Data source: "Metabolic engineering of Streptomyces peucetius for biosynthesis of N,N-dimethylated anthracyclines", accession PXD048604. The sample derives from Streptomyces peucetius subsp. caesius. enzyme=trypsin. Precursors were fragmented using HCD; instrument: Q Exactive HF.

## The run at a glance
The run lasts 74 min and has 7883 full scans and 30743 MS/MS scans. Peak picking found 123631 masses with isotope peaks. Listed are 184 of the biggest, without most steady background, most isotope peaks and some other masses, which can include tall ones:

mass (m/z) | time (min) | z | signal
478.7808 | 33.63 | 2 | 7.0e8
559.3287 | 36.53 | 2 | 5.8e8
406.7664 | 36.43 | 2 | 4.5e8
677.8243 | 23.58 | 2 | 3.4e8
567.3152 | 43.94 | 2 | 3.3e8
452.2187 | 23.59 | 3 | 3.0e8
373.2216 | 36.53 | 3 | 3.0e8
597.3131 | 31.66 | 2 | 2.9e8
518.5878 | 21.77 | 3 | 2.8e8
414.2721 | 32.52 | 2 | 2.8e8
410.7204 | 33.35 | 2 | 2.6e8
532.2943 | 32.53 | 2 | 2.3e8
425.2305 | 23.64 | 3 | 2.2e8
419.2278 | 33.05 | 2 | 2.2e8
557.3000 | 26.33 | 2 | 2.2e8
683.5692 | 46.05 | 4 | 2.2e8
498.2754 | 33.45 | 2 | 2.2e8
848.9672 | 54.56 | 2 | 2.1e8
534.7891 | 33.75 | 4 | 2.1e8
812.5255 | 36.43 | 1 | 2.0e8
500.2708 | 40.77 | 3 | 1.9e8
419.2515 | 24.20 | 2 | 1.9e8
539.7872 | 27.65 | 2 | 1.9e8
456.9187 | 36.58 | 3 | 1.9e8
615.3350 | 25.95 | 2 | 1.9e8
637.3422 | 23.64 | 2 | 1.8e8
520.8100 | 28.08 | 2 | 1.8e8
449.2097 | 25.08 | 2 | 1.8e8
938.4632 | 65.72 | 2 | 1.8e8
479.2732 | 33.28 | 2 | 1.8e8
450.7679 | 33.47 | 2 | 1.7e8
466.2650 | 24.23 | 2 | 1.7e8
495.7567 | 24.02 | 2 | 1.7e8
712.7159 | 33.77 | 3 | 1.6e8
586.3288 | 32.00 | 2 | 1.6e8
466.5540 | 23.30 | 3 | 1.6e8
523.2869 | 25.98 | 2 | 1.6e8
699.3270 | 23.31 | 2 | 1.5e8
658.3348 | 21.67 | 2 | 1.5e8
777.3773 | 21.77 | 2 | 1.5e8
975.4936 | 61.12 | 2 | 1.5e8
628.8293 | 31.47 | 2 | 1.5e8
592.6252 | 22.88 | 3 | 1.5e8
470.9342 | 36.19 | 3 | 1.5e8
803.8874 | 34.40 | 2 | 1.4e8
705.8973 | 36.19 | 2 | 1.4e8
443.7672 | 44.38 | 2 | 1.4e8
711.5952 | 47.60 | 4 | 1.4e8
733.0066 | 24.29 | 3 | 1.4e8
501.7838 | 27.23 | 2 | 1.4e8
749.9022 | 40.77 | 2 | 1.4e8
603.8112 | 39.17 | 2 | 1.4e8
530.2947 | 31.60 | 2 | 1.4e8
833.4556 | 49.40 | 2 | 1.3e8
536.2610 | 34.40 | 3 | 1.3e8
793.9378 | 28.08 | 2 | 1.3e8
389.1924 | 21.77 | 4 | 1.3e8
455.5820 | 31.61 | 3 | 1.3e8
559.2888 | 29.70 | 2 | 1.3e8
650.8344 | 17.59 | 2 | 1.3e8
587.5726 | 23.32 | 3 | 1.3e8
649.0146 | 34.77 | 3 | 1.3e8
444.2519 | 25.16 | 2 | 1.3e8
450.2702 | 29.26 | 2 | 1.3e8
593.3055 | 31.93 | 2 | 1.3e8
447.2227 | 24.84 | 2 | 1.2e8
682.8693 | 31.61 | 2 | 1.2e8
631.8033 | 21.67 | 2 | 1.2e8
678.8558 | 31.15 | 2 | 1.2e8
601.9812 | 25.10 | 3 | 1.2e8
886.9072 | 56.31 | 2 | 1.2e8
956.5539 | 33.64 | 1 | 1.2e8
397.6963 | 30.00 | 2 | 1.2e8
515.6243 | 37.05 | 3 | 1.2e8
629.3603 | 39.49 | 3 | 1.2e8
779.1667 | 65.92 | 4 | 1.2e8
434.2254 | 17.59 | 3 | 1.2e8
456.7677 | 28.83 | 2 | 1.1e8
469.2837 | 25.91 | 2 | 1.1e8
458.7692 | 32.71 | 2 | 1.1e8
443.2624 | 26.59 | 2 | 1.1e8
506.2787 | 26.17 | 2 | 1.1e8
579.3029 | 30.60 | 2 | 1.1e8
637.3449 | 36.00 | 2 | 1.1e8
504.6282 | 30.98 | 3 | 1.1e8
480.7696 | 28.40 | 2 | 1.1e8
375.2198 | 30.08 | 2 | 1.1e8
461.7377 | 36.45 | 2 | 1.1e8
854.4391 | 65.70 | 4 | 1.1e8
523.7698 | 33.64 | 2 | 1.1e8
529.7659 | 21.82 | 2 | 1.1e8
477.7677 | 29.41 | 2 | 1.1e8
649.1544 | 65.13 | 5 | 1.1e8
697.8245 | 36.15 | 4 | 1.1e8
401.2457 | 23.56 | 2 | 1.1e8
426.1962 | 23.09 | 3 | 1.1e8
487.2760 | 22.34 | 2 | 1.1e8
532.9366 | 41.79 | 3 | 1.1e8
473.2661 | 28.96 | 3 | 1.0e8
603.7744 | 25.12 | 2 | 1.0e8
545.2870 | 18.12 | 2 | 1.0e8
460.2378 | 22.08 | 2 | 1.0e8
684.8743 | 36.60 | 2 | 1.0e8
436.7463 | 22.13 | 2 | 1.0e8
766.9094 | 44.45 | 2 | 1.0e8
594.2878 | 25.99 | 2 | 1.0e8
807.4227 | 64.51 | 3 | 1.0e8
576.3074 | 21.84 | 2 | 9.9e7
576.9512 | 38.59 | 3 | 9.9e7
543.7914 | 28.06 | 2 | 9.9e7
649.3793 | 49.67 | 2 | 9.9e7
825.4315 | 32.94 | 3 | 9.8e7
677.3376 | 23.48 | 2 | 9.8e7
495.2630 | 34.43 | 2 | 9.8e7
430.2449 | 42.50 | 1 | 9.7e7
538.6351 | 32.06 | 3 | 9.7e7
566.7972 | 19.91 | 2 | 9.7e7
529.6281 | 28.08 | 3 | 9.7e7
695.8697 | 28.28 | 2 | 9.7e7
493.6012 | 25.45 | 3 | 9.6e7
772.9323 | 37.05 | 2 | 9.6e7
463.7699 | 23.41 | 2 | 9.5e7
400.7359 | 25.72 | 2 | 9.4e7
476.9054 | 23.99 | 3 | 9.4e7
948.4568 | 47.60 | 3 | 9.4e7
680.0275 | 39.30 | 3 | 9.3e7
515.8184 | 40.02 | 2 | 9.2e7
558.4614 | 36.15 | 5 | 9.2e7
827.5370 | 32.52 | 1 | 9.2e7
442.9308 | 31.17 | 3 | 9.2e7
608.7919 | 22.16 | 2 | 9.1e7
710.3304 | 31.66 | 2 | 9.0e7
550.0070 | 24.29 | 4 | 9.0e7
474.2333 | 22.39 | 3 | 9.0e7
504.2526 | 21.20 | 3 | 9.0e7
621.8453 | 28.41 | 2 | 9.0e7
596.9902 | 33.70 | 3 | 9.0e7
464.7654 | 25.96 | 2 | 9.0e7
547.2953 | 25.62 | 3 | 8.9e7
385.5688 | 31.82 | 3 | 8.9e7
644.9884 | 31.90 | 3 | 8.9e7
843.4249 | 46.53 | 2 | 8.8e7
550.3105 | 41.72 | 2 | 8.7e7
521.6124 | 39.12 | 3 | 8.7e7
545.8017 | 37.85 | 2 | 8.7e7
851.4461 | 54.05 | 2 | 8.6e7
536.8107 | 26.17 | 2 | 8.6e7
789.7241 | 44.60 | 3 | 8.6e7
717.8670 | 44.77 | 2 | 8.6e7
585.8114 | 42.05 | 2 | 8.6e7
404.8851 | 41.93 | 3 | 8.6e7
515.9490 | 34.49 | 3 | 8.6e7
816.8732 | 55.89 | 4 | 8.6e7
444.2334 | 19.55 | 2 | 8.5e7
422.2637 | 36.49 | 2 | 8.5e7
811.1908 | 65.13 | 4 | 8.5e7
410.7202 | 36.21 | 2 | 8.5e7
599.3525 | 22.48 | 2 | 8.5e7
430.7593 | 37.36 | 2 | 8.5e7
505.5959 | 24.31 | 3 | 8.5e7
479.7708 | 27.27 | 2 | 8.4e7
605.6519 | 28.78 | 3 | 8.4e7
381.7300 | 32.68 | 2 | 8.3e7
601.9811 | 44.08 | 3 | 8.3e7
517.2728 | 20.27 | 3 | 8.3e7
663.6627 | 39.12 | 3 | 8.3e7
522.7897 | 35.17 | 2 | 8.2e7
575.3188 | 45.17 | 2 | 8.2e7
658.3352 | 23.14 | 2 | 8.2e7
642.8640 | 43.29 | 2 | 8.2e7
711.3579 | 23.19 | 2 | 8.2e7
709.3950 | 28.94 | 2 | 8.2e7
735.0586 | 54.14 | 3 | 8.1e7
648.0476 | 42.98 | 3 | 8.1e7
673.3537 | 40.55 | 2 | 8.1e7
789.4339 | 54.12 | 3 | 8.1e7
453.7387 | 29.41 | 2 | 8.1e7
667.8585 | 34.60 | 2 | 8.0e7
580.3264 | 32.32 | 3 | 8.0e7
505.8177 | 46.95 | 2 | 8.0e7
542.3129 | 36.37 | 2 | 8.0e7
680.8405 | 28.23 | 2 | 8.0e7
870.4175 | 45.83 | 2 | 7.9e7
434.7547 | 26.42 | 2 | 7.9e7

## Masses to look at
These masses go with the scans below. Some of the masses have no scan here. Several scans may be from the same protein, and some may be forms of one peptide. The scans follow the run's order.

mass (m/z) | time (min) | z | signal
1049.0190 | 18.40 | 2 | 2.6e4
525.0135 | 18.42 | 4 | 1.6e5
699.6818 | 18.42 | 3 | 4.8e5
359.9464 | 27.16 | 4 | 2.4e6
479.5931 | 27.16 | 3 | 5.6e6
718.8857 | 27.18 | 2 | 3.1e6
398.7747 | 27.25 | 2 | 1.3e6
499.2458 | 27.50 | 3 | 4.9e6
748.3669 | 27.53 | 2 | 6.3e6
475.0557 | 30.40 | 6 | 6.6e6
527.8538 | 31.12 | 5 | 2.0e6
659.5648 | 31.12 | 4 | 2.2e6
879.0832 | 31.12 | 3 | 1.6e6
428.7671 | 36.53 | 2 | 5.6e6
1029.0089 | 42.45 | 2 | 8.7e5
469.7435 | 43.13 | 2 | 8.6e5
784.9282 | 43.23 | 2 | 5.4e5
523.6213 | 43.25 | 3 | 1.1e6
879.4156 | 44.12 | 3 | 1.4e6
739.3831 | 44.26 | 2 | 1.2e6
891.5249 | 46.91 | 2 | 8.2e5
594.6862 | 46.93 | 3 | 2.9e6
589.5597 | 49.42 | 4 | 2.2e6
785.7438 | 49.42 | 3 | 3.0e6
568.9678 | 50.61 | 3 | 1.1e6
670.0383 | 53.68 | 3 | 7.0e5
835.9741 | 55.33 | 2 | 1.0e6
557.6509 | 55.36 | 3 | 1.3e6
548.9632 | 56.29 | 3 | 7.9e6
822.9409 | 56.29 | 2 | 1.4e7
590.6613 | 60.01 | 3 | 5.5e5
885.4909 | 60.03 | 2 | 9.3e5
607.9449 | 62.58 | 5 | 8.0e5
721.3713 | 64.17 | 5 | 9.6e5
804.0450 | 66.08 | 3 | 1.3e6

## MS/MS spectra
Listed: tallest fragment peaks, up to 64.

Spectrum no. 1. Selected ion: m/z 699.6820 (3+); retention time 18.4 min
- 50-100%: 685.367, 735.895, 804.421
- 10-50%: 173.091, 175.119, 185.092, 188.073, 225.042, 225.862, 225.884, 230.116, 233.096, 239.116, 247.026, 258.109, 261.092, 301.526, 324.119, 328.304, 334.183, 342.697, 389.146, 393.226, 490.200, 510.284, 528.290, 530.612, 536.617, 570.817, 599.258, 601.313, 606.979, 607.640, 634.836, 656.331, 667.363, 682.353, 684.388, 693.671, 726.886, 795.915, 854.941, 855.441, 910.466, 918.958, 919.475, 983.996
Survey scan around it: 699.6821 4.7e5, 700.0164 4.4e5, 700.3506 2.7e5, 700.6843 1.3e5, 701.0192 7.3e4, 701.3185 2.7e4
Best match: MEQTHTTQGGVAATPGAQRR
P(correct): 99%
Assigned peaks: 173.09 internal AT; 175.12 y1; 233.10 a2; 258.11 internal EQ; 261.09 b2; 334.18 y6-NH3++; 342.70 y6++; 389.15 b3; 393.23 y7++; 490.20 b4; 570.82 y12++; 634.84 y13++; 667.36 y6-NH3; 684.39 y6; 685.37 y14++; 693.67 precursor-H2O+++; 726.89 y15-H2O++; 735.90 y15++; 795.92 y16-NH3++; 804.42 y16++; 854.94 y17++; 855.44 y17++ 13C; 910.47 y18-NH3++; 918.96 y18++

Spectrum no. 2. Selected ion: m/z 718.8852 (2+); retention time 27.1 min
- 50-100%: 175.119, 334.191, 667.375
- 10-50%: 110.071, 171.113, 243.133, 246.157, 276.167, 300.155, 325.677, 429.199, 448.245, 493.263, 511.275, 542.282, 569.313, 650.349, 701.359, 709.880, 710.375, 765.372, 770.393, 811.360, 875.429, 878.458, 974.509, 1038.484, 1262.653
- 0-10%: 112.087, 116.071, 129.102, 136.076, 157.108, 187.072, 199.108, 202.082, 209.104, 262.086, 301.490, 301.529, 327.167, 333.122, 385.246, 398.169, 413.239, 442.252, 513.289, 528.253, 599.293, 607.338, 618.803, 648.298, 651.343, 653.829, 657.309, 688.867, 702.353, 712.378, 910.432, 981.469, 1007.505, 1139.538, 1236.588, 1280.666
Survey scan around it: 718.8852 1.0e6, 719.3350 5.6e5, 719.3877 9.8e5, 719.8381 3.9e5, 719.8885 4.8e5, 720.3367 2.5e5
Best match: LGELEIDHAQRR
P(correct): 99%
Assigned peaks: 110.07 Imm-H; 112.09 Imm-R-NH3; 157.11 y1-H2O; 171.11 b2; 175.12 y1; 187.07 internal GE; 209.10 internal HA; 243.13 internal EL; 300.16 b3; 385.25 a4; 413.24 b4; 429.20 internal GELE; 442.25 y3-NH3; 448.25 y7++; 493.26 internal HAQR; 513.29 y4-NH3; 542.28 b5; 569.31 y9++; 650.35 y5-NH3; 653.83 y11-NH3++; 667.38 y5; 709.88 precursor-H2O++; 710.38 precursor-NH3++; 765.37 y6-NH3; 770.39 b7; 878.46 y7-NH3; 1007.51 y8-NH3; 1262.65 b11
Likely interfering peptide: GGM[Oxidation]AEVYLAHDTR/2 at m/z 718.34, with 262.09 b3; 276.17 y2; 333.12 b4; 528.25 y4; 599.29 y5; 712.38 y6; 974.51 y8

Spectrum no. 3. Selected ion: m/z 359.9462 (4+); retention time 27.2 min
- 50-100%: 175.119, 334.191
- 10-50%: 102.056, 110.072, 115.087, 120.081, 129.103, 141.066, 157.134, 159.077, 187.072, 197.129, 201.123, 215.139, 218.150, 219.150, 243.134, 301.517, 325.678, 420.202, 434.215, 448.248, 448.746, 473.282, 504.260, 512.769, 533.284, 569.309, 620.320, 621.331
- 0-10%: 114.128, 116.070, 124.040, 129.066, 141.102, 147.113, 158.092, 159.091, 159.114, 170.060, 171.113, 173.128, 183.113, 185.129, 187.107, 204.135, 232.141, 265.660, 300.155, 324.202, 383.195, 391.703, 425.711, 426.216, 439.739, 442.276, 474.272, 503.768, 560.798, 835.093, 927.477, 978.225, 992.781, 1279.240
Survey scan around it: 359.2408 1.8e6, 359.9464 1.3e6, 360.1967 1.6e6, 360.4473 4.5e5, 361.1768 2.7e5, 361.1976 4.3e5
Same neutral mass as scan 2, at another charge and at about the same time. Shared peaks include that scan's b2, b3, y1, y7++ and y9++.
Best match: LGELEIDHAQRR
P(correct): 99%
Assigned peaks: 102.06 Imm-E; 110.07 Imm-H; 158.09 y1-NH3; 171.11 b2; 175.12 y1; 265.66 y4++; 300.16 b3; 325.68 y5-NH3++; 334.19 y5++; 383.20 y6-NH3++; 391.70 y6++; 448.25 y7++; 448.75 y7++ 13C; 504.26 y8-NH3++; 512.77 y8++; 560.80 y9-NH3++; 569.31 y9++

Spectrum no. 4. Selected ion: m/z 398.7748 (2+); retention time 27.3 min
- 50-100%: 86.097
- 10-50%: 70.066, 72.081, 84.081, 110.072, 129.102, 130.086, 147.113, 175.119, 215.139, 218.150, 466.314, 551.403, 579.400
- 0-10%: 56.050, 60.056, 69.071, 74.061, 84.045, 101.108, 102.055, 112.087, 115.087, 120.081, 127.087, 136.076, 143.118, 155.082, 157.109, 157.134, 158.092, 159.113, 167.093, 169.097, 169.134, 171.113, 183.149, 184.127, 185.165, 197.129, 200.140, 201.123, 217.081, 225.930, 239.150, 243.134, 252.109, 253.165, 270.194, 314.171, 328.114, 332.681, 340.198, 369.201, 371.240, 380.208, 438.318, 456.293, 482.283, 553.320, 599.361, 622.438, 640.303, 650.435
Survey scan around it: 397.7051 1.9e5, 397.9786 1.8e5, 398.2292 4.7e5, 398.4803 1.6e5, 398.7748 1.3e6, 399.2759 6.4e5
Best match: RLPVIAK
P(correct): 98%
Assigned peaks: 70.07 Imm-P; 72.08 Imm-V; 84.08 Imm-K-NH3; 86.10 Imm-L/I; 101.11 Imm-K; 112.09 Imm-R-NH3; 129.10 y1-H2O; 130.09 y1-NH3; 147.11 y1; 169.13 internal PV-CO; 197.13 internal PV; 200.14 y2-H2O; 201.12 y2-NH3; 218.15 y2; 253.17 b2-NH3; 270.19 b2; 438.32 a4; 466.31 b4; 551.40 a5; 579.40 b5; 622.44 a6; 650.44 b6

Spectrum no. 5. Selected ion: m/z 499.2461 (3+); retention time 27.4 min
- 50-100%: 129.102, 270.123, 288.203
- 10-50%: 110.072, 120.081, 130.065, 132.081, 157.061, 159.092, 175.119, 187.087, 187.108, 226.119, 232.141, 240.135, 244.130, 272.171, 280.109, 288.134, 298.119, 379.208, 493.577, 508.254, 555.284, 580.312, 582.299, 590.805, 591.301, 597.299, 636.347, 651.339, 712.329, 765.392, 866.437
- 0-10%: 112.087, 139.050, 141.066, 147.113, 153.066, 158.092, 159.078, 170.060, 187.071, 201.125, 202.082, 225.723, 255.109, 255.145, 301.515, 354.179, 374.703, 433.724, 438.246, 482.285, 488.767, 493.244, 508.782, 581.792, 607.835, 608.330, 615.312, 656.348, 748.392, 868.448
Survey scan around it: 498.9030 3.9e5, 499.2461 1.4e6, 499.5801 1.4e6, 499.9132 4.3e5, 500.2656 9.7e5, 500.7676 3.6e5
Best match: EWADKTEKEFGR
P(correct): 99%
Assigned peaks: 112.09 Imm-R-NH3; 120.08 Imm-F; 158.09 y1-NH3; 159.09 Imm-W; 175.12 y1; 232.14 y2; 288.13 a2; 298.12 b2-H2O; 379.21 y3; 433.72 y7++; 488.77 y8-H2O++; 493.24 precursor-H2O+++; 508.25 y4; 555.28 y9++; 581.79 y10-H2O++; 590.81 y10++; 591.30 y10++ 13C; 636.35 y5; 765.39 y6; 866.44 y7

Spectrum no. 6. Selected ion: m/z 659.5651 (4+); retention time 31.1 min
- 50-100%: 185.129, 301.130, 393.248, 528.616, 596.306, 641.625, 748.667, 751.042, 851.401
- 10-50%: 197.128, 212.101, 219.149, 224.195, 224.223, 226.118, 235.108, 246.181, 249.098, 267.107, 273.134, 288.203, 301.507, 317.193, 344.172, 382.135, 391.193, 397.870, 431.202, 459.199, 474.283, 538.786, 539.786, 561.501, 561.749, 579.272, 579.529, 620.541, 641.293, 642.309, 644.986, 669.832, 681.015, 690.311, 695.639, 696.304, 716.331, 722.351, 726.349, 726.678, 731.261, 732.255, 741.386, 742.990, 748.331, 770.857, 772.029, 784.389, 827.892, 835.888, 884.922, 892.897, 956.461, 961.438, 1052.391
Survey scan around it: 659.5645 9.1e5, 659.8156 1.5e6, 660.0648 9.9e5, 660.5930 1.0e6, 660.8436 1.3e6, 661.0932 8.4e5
Best match: SAYHEDAYDDRGVIRGNAHDFVK
P(correct): 90%
Assigned peaks: 197.13 y3++; 246.18 y2; 393.25 y3; 431.20 a4; 459.20 b4; 528.62 y14+++; 644.99 y17+++; 726.35 y19+++; 726.68 y19+++ 13C; 748.33 b20+++; 748.67 b20+++ 13C; 772.03 y20+++; 1052.39 b9

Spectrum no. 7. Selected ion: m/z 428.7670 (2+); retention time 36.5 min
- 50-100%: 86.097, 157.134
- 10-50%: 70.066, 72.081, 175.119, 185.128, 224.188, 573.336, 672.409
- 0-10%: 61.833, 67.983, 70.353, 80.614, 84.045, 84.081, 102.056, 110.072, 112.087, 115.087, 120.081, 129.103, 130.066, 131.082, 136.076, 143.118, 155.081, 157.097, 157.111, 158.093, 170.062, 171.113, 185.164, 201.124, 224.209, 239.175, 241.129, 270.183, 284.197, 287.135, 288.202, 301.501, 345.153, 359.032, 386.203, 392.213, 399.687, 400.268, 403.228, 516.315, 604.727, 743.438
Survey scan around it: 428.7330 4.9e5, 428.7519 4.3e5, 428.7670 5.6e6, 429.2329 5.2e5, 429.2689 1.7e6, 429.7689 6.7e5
Best match: LAVGLVER
P(correct): 99%
Assigned peaks: 72.08 Imm-V; 84.05 Imm-E-H2O; 86.10 Imm-L/I; 102.06 Imm-E; 112.09 Imm-R-NH3; 129.10 internal VG-CO; 143.12 internal AV-CO; 157.10 internal VG; 157.13 a2; 158.09 y1-NH3; 171.11 internal AV; 175.12 y1; 185.13 b2; 270.18 internal VGL; 284.20 b3; 287.14 y2-NH3; 386.20 y3-NH3; 403.23 y3; 516.32 y4; 573.34 y5; 672.41 y6; 743.44 y7

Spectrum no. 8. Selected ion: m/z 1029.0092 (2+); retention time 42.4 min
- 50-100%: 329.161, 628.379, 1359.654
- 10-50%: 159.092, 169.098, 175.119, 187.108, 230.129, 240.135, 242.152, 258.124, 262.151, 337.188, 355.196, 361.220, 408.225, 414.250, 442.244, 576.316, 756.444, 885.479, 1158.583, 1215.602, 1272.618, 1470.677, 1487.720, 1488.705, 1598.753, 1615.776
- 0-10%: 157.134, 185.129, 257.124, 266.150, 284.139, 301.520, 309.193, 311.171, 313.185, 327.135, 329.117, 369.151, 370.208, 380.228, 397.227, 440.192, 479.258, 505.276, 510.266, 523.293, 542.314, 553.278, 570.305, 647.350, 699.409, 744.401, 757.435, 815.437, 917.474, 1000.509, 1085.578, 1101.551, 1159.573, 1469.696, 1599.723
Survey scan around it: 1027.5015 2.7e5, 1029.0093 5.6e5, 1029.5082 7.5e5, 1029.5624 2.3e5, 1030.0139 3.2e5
Best match: WAALQQSGGGTDEGAPGLVSR
P(correct): 99%
Assigned peaks: 157.13 internal AL-CO; 159.09 Imm-W; 169.10 internal AP; 175.12 y1; 185.13 internal AL; 187.11 internal VS; 230.13 a2; 242.15 internal LQ; 257.12 internal QQ; 258.12 b2; 262.15 y2; 313.19 internal ALQ; 329.16 b3; 361.22 y3; 370.21 internal LQQ; 414.25 a4; 442.24 b4; 553.28 b5-NH3; 570.31 b5; 628.38 y6; 699.41 y7; 756.44 y8; 885.48 y9; 1000.51 y10; 1101.55 y11; 1158.58 y12; 1215.60 y13; 1272.62 y14; 1359.65 y15; 1469.70 y16-H2O; 1470.68 y16-NH3; 1487.72 y16; 1598.75 y17-NH3; 1615.78 y17

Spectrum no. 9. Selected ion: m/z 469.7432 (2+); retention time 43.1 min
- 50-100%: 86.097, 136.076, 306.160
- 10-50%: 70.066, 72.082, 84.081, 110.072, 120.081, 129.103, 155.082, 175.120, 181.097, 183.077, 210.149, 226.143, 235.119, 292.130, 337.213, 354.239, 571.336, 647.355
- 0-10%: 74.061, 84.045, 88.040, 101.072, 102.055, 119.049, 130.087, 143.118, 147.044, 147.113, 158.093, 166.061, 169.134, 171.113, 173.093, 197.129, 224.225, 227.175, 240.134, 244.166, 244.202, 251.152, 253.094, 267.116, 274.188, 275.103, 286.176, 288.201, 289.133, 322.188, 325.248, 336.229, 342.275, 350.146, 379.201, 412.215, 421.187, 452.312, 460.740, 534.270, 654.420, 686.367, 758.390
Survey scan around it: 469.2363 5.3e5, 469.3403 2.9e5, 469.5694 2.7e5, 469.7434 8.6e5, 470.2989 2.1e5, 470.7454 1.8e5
Best match: YQLLDMR
P(correct): 99%
Assigned peaks: 84.05 Imm-Q-NH3; 86.10 Imm-L/I; 88.04 Imm-D; 101.07 Imm-Q; 136.08 Imm-Y; 158.09 y1-NH3; 175.12 y1; 227.18 internal LL; 275.10 b2-NH3; 289.13 y2-NH3; 292.13 b2; 306.16 y2; 379.20 y6-H2O++; 421.19 y3; 460.74 precursor-H2O++; 534.27 y4; 647.36 y5; 758.39 y6-NH3

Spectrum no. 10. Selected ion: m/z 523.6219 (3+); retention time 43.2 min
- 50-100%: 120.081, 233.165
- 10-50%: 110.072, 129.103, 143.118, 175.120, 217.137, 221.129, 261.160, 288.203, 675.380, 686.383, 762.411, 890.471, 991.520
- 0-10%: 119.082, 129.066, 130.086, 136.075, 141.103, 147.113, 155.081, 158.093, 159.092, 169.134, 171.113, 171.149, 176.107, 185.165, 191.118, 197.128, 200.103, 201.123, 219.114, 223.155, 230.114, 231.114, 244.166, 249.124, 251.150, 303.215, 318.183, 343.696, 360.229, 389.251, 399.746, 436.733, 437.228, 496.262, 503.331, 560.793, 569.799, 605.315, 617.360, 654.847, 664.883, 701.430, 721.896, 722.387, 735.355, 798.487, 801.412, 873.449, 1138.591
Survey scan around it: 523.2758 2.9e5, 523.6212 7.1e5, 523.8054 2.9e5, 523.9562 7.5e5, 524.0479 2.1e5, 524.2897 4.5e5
Best match: FLVAFTQSGDTVKR
P(correct): 99%
Assigned peaks: 120.08 Imm-F; 143.12 internal VA-CO; 158.09 y1-NH3; 171.11 internal VA; 175.12 y1; 191.12 internal AF-CO; 201.12 internal TV; 219.11 internal AF; 221.13 internal FT-CO; 230.11 internal TQ; 231.11 internal FT-H2O; 233.17 a2; 249.12 internal FT; 261.16 b2; 303.22 y2; 318.18 internal VAF; 360.23 b3; 436.73 y8-H2O++; 437.23 y8-NH3++; 496.26 y9++; 503.33 y4; 560.79 y10-H2O++; 569.80 y10++; 605.32 y11++; 654.85 y12++; 675.38 y6; 762.41 y7; 873.45 y8-NH3; 890.47 y8; 991.52 y9; 1138.59 y10

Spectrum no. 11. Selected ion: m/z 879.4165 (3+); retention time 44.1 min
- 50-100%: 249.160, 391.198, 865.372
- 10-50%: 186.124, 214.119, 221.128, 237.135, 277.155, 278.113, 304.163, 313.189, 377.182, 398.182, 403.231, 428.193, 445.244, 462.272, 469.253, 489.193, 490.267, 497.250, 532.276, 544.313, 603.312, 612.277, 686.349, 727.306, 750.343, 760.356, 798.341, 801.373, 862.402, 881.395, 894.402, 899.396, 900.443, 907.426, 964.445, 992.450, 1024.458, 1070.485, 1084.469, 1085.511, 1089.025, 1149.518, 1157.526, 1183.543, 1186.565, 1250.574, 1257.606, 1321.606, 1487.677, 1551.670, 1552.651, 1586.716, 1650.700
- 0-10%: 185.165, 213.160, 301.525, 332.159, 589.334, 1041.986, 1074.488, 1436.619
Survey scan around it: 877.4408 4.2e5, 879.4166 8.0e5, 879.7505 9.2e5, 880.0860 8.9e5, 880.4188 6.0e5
Best match: LYNVVPYHVDDATGQVDM[Oxidation]AEVER
P(correct): 99%
Assigned peaks: 186.12 internal NV-CO; 214.12 internal NV; 237.14 internal HV; 249.16 a2; 277.16 b2; 278.11 internal YN; 304.16 y2; 313.19 internal NVV; 377.18 internal YNV; 391.20 b3; 398.18 internal PYH; 403.23 y3; 462.27 a4; 490.27 b4; 497.25 internal VPYH; 532.28 y4; 589.33 b5; 603.31 y5; 612.28 internal PYHVD; 686.35 y6-CH4SO; 727.31 internal PYHVDD; 750.34 y6; 801.37 y7-CH4SO; 862.40 y16-CH4SO++; 865.37 y7; 894.40 y16++; 900.44 y8-CH4SO; 964.45 y8; 1024.46 y18++; 1074.49 y9-H2O; 1149.52 y10; 1186.57 y11-CH4SO; 1250.57 y11; 1257.61 y12-CH4SO; 1321.61 y12; 1436.62 y13; 1551.67 y14

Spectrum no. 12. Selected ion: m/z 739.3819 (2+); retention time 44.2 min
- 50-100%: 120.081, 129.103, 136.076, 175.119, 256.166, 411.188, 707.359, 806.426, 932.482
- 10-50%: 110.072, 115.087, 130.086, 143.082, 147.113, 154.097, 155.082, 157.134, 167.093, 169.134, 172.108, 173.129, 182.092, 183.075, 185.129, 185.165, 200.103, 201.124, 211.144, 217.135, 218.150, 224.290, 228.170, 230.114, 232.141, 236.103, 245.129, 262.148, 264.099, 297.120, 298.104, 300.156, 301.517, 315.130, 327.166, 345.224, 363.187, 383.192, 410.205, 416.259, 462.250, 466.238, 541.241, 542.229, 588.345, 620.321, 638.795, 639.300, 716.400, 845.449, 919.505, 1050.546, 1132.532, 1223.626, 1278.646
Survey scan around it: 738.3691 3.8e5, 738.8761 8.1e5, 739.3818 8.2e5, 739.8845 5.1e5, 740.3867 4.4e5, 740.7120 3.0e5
Best match: QADLMIVSGTVTDK
P(correct): 99%
Assigned peaks: 129.10 y1-H2O; 130.09 y1-NH3; 147.11 y1; 172.11 a2; 182.09 b2-H2O; 183.08 b2-NH3; 200.10 b2; 297.12 b3-H2O; 298.10 b3-NH3; 300.16 internal ADL; 315.13 b3; 363.19 y3; 410.21 b4-H2O; 411.19 b4-NH3; 462.25 y4; 541.24 b5-H2O; 542.23 b5-NH3; 620.32 y6; 707.36 y7; 806.43 y8; 919.51 y9; 1050.55 y10; 1278.65 y12

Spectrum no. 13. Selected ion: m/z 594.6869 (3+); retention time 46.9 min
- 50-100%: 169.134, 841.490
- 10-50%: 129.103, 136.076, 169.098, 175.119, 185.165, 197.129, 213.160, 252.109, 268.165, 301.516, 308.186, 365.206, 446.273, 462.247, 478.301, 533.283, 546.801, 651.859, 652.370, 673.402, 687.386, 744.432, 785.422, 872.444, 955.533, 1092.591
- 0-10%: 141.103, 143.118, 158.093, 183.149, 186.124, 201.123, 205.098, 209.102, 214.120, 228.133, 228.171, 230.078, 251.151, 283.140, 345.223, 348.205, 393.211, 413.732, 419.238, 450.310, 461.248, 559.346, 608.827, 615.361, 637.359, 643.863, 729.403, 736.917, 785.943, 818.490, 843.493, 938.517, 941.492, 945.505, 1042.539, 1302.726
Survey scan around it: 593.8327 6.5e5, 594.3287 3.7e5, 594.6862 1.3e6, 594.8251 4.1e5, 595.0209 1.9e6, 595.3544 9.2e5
Best match: LVPVAPLHNPANITGIR
P(correct): 99%
Assigned peaks: 141.10 internal AP-CO; 158.09 y1-NH3; 169.10 internal AP; 169.13 internal VP-CO; 175.12 y1; 185.17 a2; 197.13 internal VP; 213.16 b2; 228.13 internal NI; 251.15 internal LH; 252.11 internal HN; 268.17 internal PVA; 283.14 internal NPA; 345.22 y3; 348.21 internal PLH; 419.24 internal APLH; 446.27 y4; 462.25 internal PLHN; 478.30 internal PVAPL; 546.80 y10++; 615.36 internal PVAPLH; 673.40 y6; 687.39 y13++; 736.92 y14++; 744.43 y7; 841.49 y8; 938.52 y9-NH3; 955.53 y9; 1092.59 y10; 1302.73 y12

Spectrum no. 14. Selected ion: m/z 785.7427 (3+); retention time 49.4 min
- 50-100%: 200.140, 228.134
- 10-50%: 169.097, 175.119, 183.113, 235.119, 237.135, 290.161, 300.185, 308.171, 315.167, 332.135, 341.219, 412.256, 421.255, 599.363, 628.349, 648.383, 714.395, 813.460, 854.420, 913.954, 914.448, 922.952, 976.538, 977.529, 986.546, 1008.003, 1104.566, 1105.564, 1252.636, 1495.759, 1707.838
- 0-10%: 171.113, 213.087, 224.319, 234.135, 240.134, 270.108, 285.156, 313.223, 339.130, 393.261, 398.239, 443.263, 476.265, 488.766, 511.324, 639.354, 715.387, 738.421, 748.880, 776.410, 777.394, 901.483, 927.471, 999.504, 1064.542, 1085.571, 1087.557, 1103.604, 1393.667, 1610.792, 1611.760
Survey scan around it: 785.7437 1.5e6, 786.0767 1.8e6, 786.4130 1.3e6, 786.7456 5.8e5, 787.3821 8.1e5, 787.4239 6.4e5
Best match: NLIAVHPDGSVFEYVDRKPAAG
P(correct): 99%
Assigned peaks: 169.10 internal PA; 171.11 internal AV; 200.14 a2; 213.09 internal PD; 228.13 b2; 235.12 internal HP; 237.14 internal VH; 240.13 internal PAA; 270.11 internal PDG; 300.19 y6++; 308.17 internal AVH; 313.22 a3; 315.17 y4; 341.22 b3; 412.26 b4; 421.26 internal IAVH; 443.26 y5; 488.77 y9++; 511.32 b5; 599.36 y6; 648.38 b6; 714.40 y7; 813.46 y8; 854.42 y16++; 913.95 y17-H2O++; 914.45 y17-H2O++ 13C; 922.95 y17++; 1008.00 y19++; 1064.54 y20++; 1085.57 b11-H2O; 1087.56 y10-H2O; 1105.56 y10; 1252.64 y11; 1495.76 y14; 1610.79 y15; 1707.84 y16

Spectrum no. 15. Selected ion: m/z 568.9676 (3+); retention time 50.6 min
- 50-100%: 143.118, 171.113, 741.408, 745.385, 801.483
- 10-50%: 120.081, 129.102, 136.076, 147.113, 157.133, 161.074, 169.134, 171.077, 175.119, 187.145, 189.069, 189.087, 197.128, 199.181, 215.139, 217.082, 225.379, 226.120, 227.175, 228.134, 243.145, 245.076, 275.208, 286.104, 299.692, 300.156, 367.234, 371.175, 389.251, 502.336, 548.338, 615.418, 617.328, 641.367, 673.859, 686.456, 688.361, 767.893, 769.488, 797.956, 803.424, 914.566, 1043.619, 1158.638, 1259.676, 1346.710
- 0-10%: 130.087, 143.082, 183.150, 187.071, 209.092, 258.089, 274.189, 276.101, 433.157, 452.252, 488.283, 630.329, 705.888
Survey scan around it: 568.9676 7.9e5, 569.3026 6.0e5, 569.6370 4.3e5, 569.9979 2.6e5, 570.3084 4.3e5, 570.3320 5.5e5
Best match: VAGMSTDEIDALLNKK
P(correct): 99%
Assigned peaks: 129.10 y1-H2O; 130.09 y1-NH3; 143.12 a2; 147.11 y1; 161.07 internal GM-CO; 171.08 internal ST-H2O; 171.11 b2; 187.07 internal DA; 189.07 internal GM; 189.09 internal ST; 199.18 internal LL-CO; 217.08 internal TD; 227.18 internal LL; 228.13 b3; 243.15 internal NK; 245.08 internal DE; 258.09 internal GMS-H2O; 275.21 y2; 276.10 internal GMS; 300.16 internal IDA; 389.25 y3; 433.16 internal STDE; 502.34 y4; 615.42 y5; 673.86 y12++; 686.46 y6; 767.89 y14++; 801.48 y7; 914.57 y8; 1043.62 y9; 1158.64 y10; 1259.68 y11; 1346.71 y12

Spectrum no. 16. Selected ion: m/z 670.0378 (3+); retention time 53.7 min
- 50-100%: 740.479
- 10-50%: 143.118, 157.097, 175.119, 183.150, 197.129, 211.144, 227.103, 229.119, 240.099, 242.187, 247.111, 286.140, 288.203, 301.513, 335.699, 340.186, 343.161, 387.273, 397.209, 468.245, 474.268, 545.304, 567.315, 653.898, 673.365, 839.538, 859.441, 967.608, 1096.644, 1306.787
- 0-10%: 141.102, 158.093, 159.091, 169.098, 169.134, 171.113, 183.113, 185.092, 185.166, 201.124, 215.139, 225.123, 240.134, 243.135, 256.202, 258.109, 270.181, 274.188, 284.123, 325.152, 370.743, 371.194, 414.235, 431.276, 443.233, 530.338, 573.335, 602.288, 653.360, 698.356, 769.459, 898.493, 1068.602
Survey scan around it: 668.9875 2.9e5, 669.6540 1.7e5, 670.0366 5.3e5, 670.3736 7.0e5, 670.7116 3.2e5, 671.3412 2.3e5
Best match: GDLGVEMPLEQVPIVQKR
P(correct): 99%
Assigned peaks: 158.09 y1-NH3; 175.12 y1; 270.18 internal LGV; 286.14 b3; 325.15 b4-H2O; 340.19 internal PLE; 343.16 b4; 370.74 y6++; 371.19 internal LEQ; 431.28 y3; 468.25 internal PLEQ; 530.34 y4; 567.32 internal PLEQV; 653.90 y11++; 740.48 y6; 967.61 y8; 1096.64 y9; 1306.79 y11

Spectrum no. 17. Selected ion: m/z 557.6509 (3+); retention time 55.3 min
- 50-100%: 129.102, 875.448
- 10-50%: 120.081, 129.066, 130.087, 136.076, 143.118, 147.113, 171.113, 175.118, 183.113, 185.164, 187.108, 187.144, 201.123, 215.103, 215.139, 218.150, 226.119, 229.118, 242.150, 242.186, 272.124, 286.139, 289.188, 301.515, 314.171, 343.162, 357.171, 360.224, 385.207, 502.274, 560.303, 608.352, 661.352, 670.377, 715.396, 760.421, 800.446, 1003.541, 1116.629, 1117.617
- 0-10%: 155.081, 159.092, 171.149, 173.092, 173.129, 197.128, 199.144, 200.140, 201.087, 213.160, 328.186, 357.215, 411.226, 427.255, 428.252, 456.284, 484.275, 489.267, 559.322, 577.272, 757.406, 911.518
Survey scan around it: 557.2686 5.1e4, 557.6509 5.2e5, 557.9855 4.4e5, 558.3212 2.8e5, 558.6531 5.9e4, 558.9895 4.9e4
Best match: AGIDVVLKDVTAEAAAK
P(correct): 99%
Assigned peaks: 129.07 b2; 129.10 y1-H2O; 130.09 y1-NH3; 143.12 internal GI-CO; 147.11 y1; 155.08 internal TA-H2O; 171.11 internal GI; 171.15 internal VV-CO; 173.09 internal TA; 185.16 internal VL-CO; 187.11 internal DV-CO; 199.14 internal VV; 200.14 y2-H2O; 201.09 internal AE; 201.12 y2-NH3; 213.16 internal VL; 215.10 internal DV; 218.15 y2; 229.12 internal ID; 242.15 b3; 242.19 internal LK; 272.12 internal AEA; 286.14 internal GID; 289.19 y3; 314.17 internal DVV; 328.19 internal IDV; 343.16 internal AEAA; 357.22 internal LKD; 360.22 y4; 385.21 internal GIDV; 427.26 internal IDVV; 456.28 internal VLKD; 489.27 y5; 502.27 y10++; 560.30 y6; 608.35 y12++; 661.35 y7; 715.40 y14++; 760.42 y8; 800.45 y16++; 875.45 y9; 911.52 b9; 1003.54 y10; 1116.63 y11

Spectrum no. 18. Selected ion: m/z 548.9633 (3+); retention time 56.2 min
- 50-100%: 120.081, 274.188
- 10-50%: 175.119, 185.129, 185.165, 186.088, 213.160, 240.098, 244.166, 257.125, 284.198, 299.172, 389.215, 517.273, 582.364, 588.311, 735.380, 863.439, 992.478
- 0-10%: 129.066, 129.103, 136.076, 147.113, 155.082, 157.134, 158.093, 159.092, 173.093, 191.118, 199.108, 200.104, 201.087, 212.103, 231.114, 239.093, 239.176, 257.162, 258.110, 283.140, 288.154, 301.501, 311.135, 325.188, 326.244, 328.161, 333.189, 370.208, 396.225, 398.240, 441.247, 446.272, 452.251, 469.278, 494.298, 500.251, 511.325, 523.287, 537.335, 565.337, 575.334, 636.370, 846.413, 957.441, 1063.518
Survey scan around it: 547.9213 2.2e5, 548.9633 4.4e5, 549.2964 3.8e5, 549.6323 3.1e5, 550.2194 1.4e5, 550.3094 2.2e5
Best match: IVLANAAEQFAQDVR
P(correct): 99%
Assigned peaks: 120.08 Imm-F; 157.13 internal LA-CO; 158.09 y1-NH3; 173.09 internal AE-CO; 175.12 y1; 185.13 internal LA; 185.17 a2; 186.09 internal AN; 200.10 internal AQ; 201.09 internal AE; 213.16 b2; 240.10 internal EQ-H2O; 257.13 internal ANA; 257.16 y2-NH3; 258.11 internal EQ; 274.19 y2; 284.20 internal VLA; 299.17 internal LAN; 326.24 b3; 328.16 internal ANAA; 370.21 internal LANA; 389.22 y3; 398.24 internal VLAN; 494.30 b5-NH3; 500.25 y4-NH3; 511.33 b5; 517.27 y4; 565.34 b6-NH3; 582.36 b6; 588.31 y5; 636.37 b7-NH3; 735.38 y6; 846.41 y7-NH3; 863.44 y7; 992.48 y8; 1063.52 y9

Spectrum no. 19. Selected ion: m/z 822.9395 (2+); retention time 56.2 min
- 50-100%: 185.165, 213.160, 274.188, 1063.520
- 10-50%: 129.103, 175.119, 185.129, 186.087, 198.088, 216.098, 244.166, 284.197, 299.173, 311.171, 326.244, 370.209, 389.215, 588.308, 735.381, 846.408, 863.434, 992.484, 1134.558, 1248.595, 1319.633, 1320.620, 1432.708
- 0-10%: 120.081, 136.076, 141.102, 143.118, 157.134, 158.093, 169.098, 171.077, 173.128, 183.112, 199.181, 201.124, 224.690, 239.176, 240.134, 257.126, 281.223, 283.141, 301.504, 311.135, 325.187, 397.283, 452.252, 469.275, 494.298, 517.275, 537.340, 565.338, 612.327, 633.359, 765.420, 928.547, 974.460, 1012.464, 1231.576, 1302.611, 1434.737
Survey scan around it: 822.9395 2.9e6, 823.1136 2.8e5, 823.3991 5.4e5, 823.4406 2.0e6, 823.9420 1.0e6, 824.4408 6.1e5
Same neutral mass as scan 18, in a different charge state and at about the same time. Recurring here: that scan's y2, y3, y4, y5, y6, y7, y8 and y9.
Best match: IVLANAAEQFAQDVR
P(correct): 99%
Assigned peaks: 120.08 Imm-F; 157.13 internal LA-CO; 158.09 y1-NH3; 175.12 y1; 185.13 internal LA; 185.17 a2; 186.09 internal AN; 213.16 b2; 257.13 internal ANA; 274.19 y2; 284.20 internal VLA; 299.17 internal LAN; 326.24 b3; 370.21 internal LANA; 389.22 y3; 397.28 b4; 494.30 b5-NH3; 517.28 y4; 565.34 b6-NH3; 588.31 y5; 735.38 y6; 765.42 b8-NH3; 846.41 y7-NH3; 863.43 y7; 974.46 y8-H2O; 992.48 y8; 1063.52 y9; 1134.56 y10; 1231.58 y11-NH3; 1248.60 y11; 1302.61 y12-NH3; 1319.63 y12; 1432.71 y13

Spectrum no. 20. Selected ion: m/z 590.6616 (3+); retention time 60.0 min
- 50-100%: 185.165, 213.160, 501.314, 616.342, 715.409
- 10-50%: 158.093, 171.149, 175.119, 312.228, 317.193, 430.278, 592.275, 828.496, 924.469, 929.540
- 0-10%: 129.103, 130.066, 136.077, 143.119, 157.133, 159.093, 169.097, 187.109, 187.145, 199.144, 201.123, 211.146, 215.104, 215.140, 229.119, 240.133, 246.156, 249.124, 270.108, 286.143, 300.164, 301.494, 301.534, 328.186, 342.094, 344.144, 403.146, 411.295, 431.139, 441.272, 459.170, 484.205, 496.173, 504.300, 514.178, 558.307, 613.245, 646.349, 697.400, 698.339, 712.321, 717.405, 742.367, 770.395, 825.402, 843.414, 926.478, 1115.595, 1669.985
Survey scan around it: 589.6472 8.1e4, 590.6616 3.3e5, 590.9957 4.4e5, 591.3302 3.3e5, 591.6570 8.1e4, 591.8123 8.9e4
Best match: VLVVEDDATIVDAIAAR
P(correct): 99%
Assigned peaks: 158.09 y1-NH3; 171.15 internal VV-CO; 175.12 y1; 185.17 a2; 187.11 internal VD-CO; 187.15 internal TI-CO; 199.14 internal VV; 201.12 internal VE-CO; 213.16 b2; 215.10 internal VD; 215.14 internal TI; 229.12 internal VE; 246.16 y2; 300.16 y3-NH3; 312.23 b3; 317.19 y3; 328.19 internal VVE; 344.14 internal VED; 403.15 internal DDAT; 411.30 b4; 430.28 y4; 431.14 internal EDDA; 441.27 internal LVVE; 459.17 internal VEDD; 501.31 y5; 558.31 y11++; 616.34 y6; 697.40 y7-H2O; 715.41 y7; 770.40 b7; 828.50 y8; 924.47 b9-H2O; 929.54 y9; 1115.60 y11

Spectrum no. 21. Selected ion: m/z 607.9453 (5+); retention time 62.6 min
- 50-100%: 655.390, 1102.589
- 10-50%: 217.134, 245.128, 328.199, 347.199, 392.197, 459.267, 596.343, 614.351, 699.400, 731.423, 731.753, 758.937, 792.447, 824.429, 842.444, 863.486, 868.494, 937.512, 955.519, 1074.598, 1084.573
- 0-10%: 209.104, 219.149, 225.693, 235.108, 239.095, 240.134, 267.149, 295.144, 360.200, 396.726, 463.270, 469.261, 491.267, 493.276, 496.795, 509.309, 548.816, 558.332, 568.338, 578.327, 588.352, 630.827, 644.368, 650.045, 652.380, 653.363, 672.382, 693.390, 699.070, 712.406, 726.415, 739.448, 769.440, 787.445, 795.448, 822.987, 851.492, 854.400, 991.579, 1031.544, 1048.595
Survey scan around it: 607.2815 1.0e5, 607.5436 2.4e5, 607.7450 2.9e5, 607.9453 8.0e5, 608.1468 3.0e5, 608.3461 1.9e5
Best match: not identified

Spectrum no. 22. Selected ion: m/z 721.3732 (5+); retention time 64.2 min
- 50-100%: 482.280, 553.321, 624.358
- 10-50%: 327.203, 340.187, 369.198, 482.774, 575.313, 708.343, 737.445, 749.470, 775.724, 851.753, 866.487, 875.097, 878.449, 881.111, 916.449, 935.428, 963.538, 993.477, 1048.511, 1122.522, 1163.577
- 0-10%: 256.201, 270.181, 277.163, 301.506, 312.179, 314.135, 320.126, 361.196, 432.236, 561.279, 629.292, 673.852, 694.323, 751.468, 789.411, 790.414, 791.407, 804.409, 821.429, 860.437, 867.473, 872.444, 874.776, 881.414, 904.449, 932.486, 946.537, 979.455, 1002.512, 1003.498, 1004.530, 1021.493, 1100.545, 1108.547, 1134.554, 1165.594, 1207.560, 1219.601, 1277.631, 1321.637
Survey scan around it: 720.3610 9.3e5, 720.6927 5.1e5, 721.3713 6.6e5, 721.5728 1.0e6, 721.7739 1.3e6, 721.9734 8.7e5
Best match: SGPIADHDAALKAVADELAHDGLGLDSPELAAIGHR
P(correct): 90%
Assigned peaks: 277.16 y5++; 312.18 y2; 314.14 internal SPE; 340.19 internal PEL; 369.20 y3; 482.28 y4; 553.32 y5; 624.36 y6; 673.85 b14++; 737.45 y7; 775.72 b24+++; 851.75 b26+++; 866.49 y8; 935.43 b10; 963.54 y9; 1048.51 b11; 1134.55 b23++; 1165.59 y11; 1219.60 b25++

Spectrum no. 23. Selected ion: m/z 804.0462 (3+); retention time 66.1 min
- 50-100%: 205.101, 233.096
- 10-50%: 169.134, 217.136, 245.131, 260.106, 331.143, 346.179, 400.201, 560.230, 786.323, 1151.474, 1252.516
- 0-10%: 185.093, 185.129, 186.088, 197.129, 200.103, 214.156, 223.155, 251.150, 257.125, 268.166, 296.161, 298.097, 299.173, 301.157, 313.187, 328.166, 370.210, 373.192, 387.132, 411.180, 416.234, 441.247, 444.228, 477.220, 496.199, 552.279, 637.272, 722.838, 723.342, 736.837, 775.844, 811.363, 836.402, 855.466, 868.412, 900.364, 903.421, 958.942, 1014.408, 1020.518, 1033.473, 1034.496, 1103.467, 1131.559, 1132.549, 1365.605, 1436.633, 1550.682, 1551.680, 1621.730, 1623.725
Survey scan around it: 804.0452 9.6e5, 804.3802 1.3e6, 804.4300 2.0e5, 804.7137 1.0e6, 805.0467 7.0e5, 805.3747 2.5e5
Best match: TMIMQAIANAITHNNPEC[Carbamidomethyl]HLM
P(correct): 99%
Assigned peaks: 185.13 internal AI; 186.09 internal AN; 200.10 internal QA; 205.10 a2; 223.16 internal HL-CO; 233.10 b2; 245.13 y2-H2O; 251.15 internal HL; 257.13 internal ANA; 260.11 internal MQ; 298.10 internal C[Carbamidomethyl]H; 299.17 internal IAN; 313.19 internal QAI; 328.17 b3-H2O; 331.14 internal MQA; 346.18 b3; 370.21 internal AIAN; 373.19 internal IMQ; 387.13 internal PEC[Carbamidomethyl]; 400.20 y3; 411.18 internal C[Carbamidomethyl]HL; 444.23 internal IMQA; 477.22 b4; 560.23 y4; 637.27 internal PEC[Carbamidomethyl]HL; 775.84 y13++; 786.32 y6; 811.36 y14++; 900.36 y7; 903.42 y16++; 958.94 y17-NH3++; 1014.41 y8; 1151.47 y9; 1252.52 y10; 1365.61 y11; 1436.63 y12; 1550.68 y13; 1551.68 y13 13C; 1621.73 y14

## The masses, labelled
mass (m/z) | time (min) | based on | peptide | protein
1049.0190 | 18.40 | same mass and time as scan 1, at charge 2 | MEQTHTTQGGVAATPGAQRR | Response regulator transcription factor (A0ABY6ILT4)
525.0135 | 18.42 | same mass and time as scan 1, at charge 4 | MEQTHTTQGGVAATPGAQRR | Response regulator transcription factor (A0ABY6ILT4)
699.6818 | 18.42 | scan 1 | MEQTHTTQGGVAATPGAQRR | Response regulator transcription factor (A0ABY6ILT4)
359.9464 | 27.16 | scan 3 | LGELEIDHAQRR | Response regulator transcription factor (A0ABY6ILT4)
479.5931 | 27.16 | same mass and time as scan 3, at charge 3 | LGELEIDHAQRR | Response regulator transcription factor (A0ABY6ILT4)
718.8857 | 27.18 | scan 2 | LGELEIDHAQRR | Response regulator transcription factor (A0ABY6ILT4)
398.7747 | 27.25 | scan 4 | RLPVIAK | pyk
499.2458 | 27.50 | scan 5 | EWADKTEKEFGR | -
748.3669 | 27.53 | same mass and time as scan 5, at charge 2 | EWADKTEKEFGR | -
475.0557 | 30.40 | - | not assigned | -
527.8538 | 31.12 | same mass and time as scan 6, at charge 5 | SAYHEDAYDDRGVIRGNAHDFVK | -
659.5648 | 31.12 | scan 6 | SAYHEDAYDDRGVIRGNAHDFVK | -
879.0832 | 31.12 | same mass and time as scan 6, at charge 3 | SAYHEDAYDDRGVIRGNAHDFVK | -
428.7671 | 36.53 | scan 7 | LAVGLVER | ackA
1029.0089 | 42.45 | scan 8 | WAALQQSGGGTDEGAPGLVSR | -
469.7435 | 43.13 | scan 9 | YQLLDMR | ackA
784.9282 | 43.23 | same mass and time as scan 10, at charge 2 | FLVAFTQSGDTVKR | pyk
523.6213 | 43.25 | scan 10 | FLVAFTQSGDTVKR | pyk
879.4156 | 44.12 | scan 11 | LYNVVPYHVDDATGQVDM[Oxidation]AEVER | -
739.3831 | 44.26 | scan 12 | QADLMIVSGTVTDK | nuoB
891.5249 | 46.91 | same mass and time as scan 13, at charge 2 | LVPVAPLHNPANITGIR | ackA
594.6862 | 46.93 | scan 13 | LVPVAPLHNPANITGIR | ackA
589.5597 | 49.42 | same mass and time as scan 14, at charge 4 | NLIAVHPDGSVFEYVDRKPAAG | -
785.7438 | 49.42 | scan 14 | NLIAVHPDGSVFEYVDRKPAAG | -
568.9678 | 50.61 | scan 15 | VAGMSTDEIDALLNKK | ackA
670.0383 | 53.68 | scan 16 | GDLGVEMPLEQVPIVQKR | pyk
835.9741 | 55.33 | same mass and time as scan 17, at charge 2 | AGIDVVLKDVTAEAAAK | -
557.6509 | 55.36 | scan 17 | AGIDVVLKDVTAEAAAK | -
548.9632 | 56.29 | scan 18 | IVLANAAEQFAQDVR | -
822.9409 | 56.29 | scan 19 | IVLANAAEQFAQDVR | -
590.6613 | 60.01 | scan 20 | VLVVEDDATIVDAIAAR | Response regulator transcription factor (A0ABY6ILT4)
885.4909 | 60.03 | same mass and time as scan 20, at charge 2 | VLVVEDDATIVDAIAAR | Response regulator transcription factor (A0ABY6ILT4)
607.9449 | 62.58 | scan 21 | not assigned | -
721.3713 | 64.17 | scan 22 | SGPIADHDAALKAVADELAHDGLGLDSPELAAIGHR | ackA
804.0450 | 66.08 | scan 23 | TMIMQAIANAITHNNPEC[Carbamidomethyl]HLM | -

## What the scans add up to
- Scans 1, 2, 3 and 20: 3 peptides of Response regulator transcription factor (OGH68_24690, A0ABY6ILT4). These scans cover residues 1-37 and 153-164 of its 245 residues.
- Scans 4, 10 and 16: 3 peptides of Pyruvate kinase (pyk, A0ABY6I6S0). These scans cover residues 211-217, 242-259 and 372-385 of its 475 residues.
- Scans 7, 9, 13, 15 and 22: 5 peptides of Acetate kinase (ackA, A0ABY6IBV2). These scans cover residues 18-24, 29-36, 59-94, 119-135 and 259-274 of its 400 residues.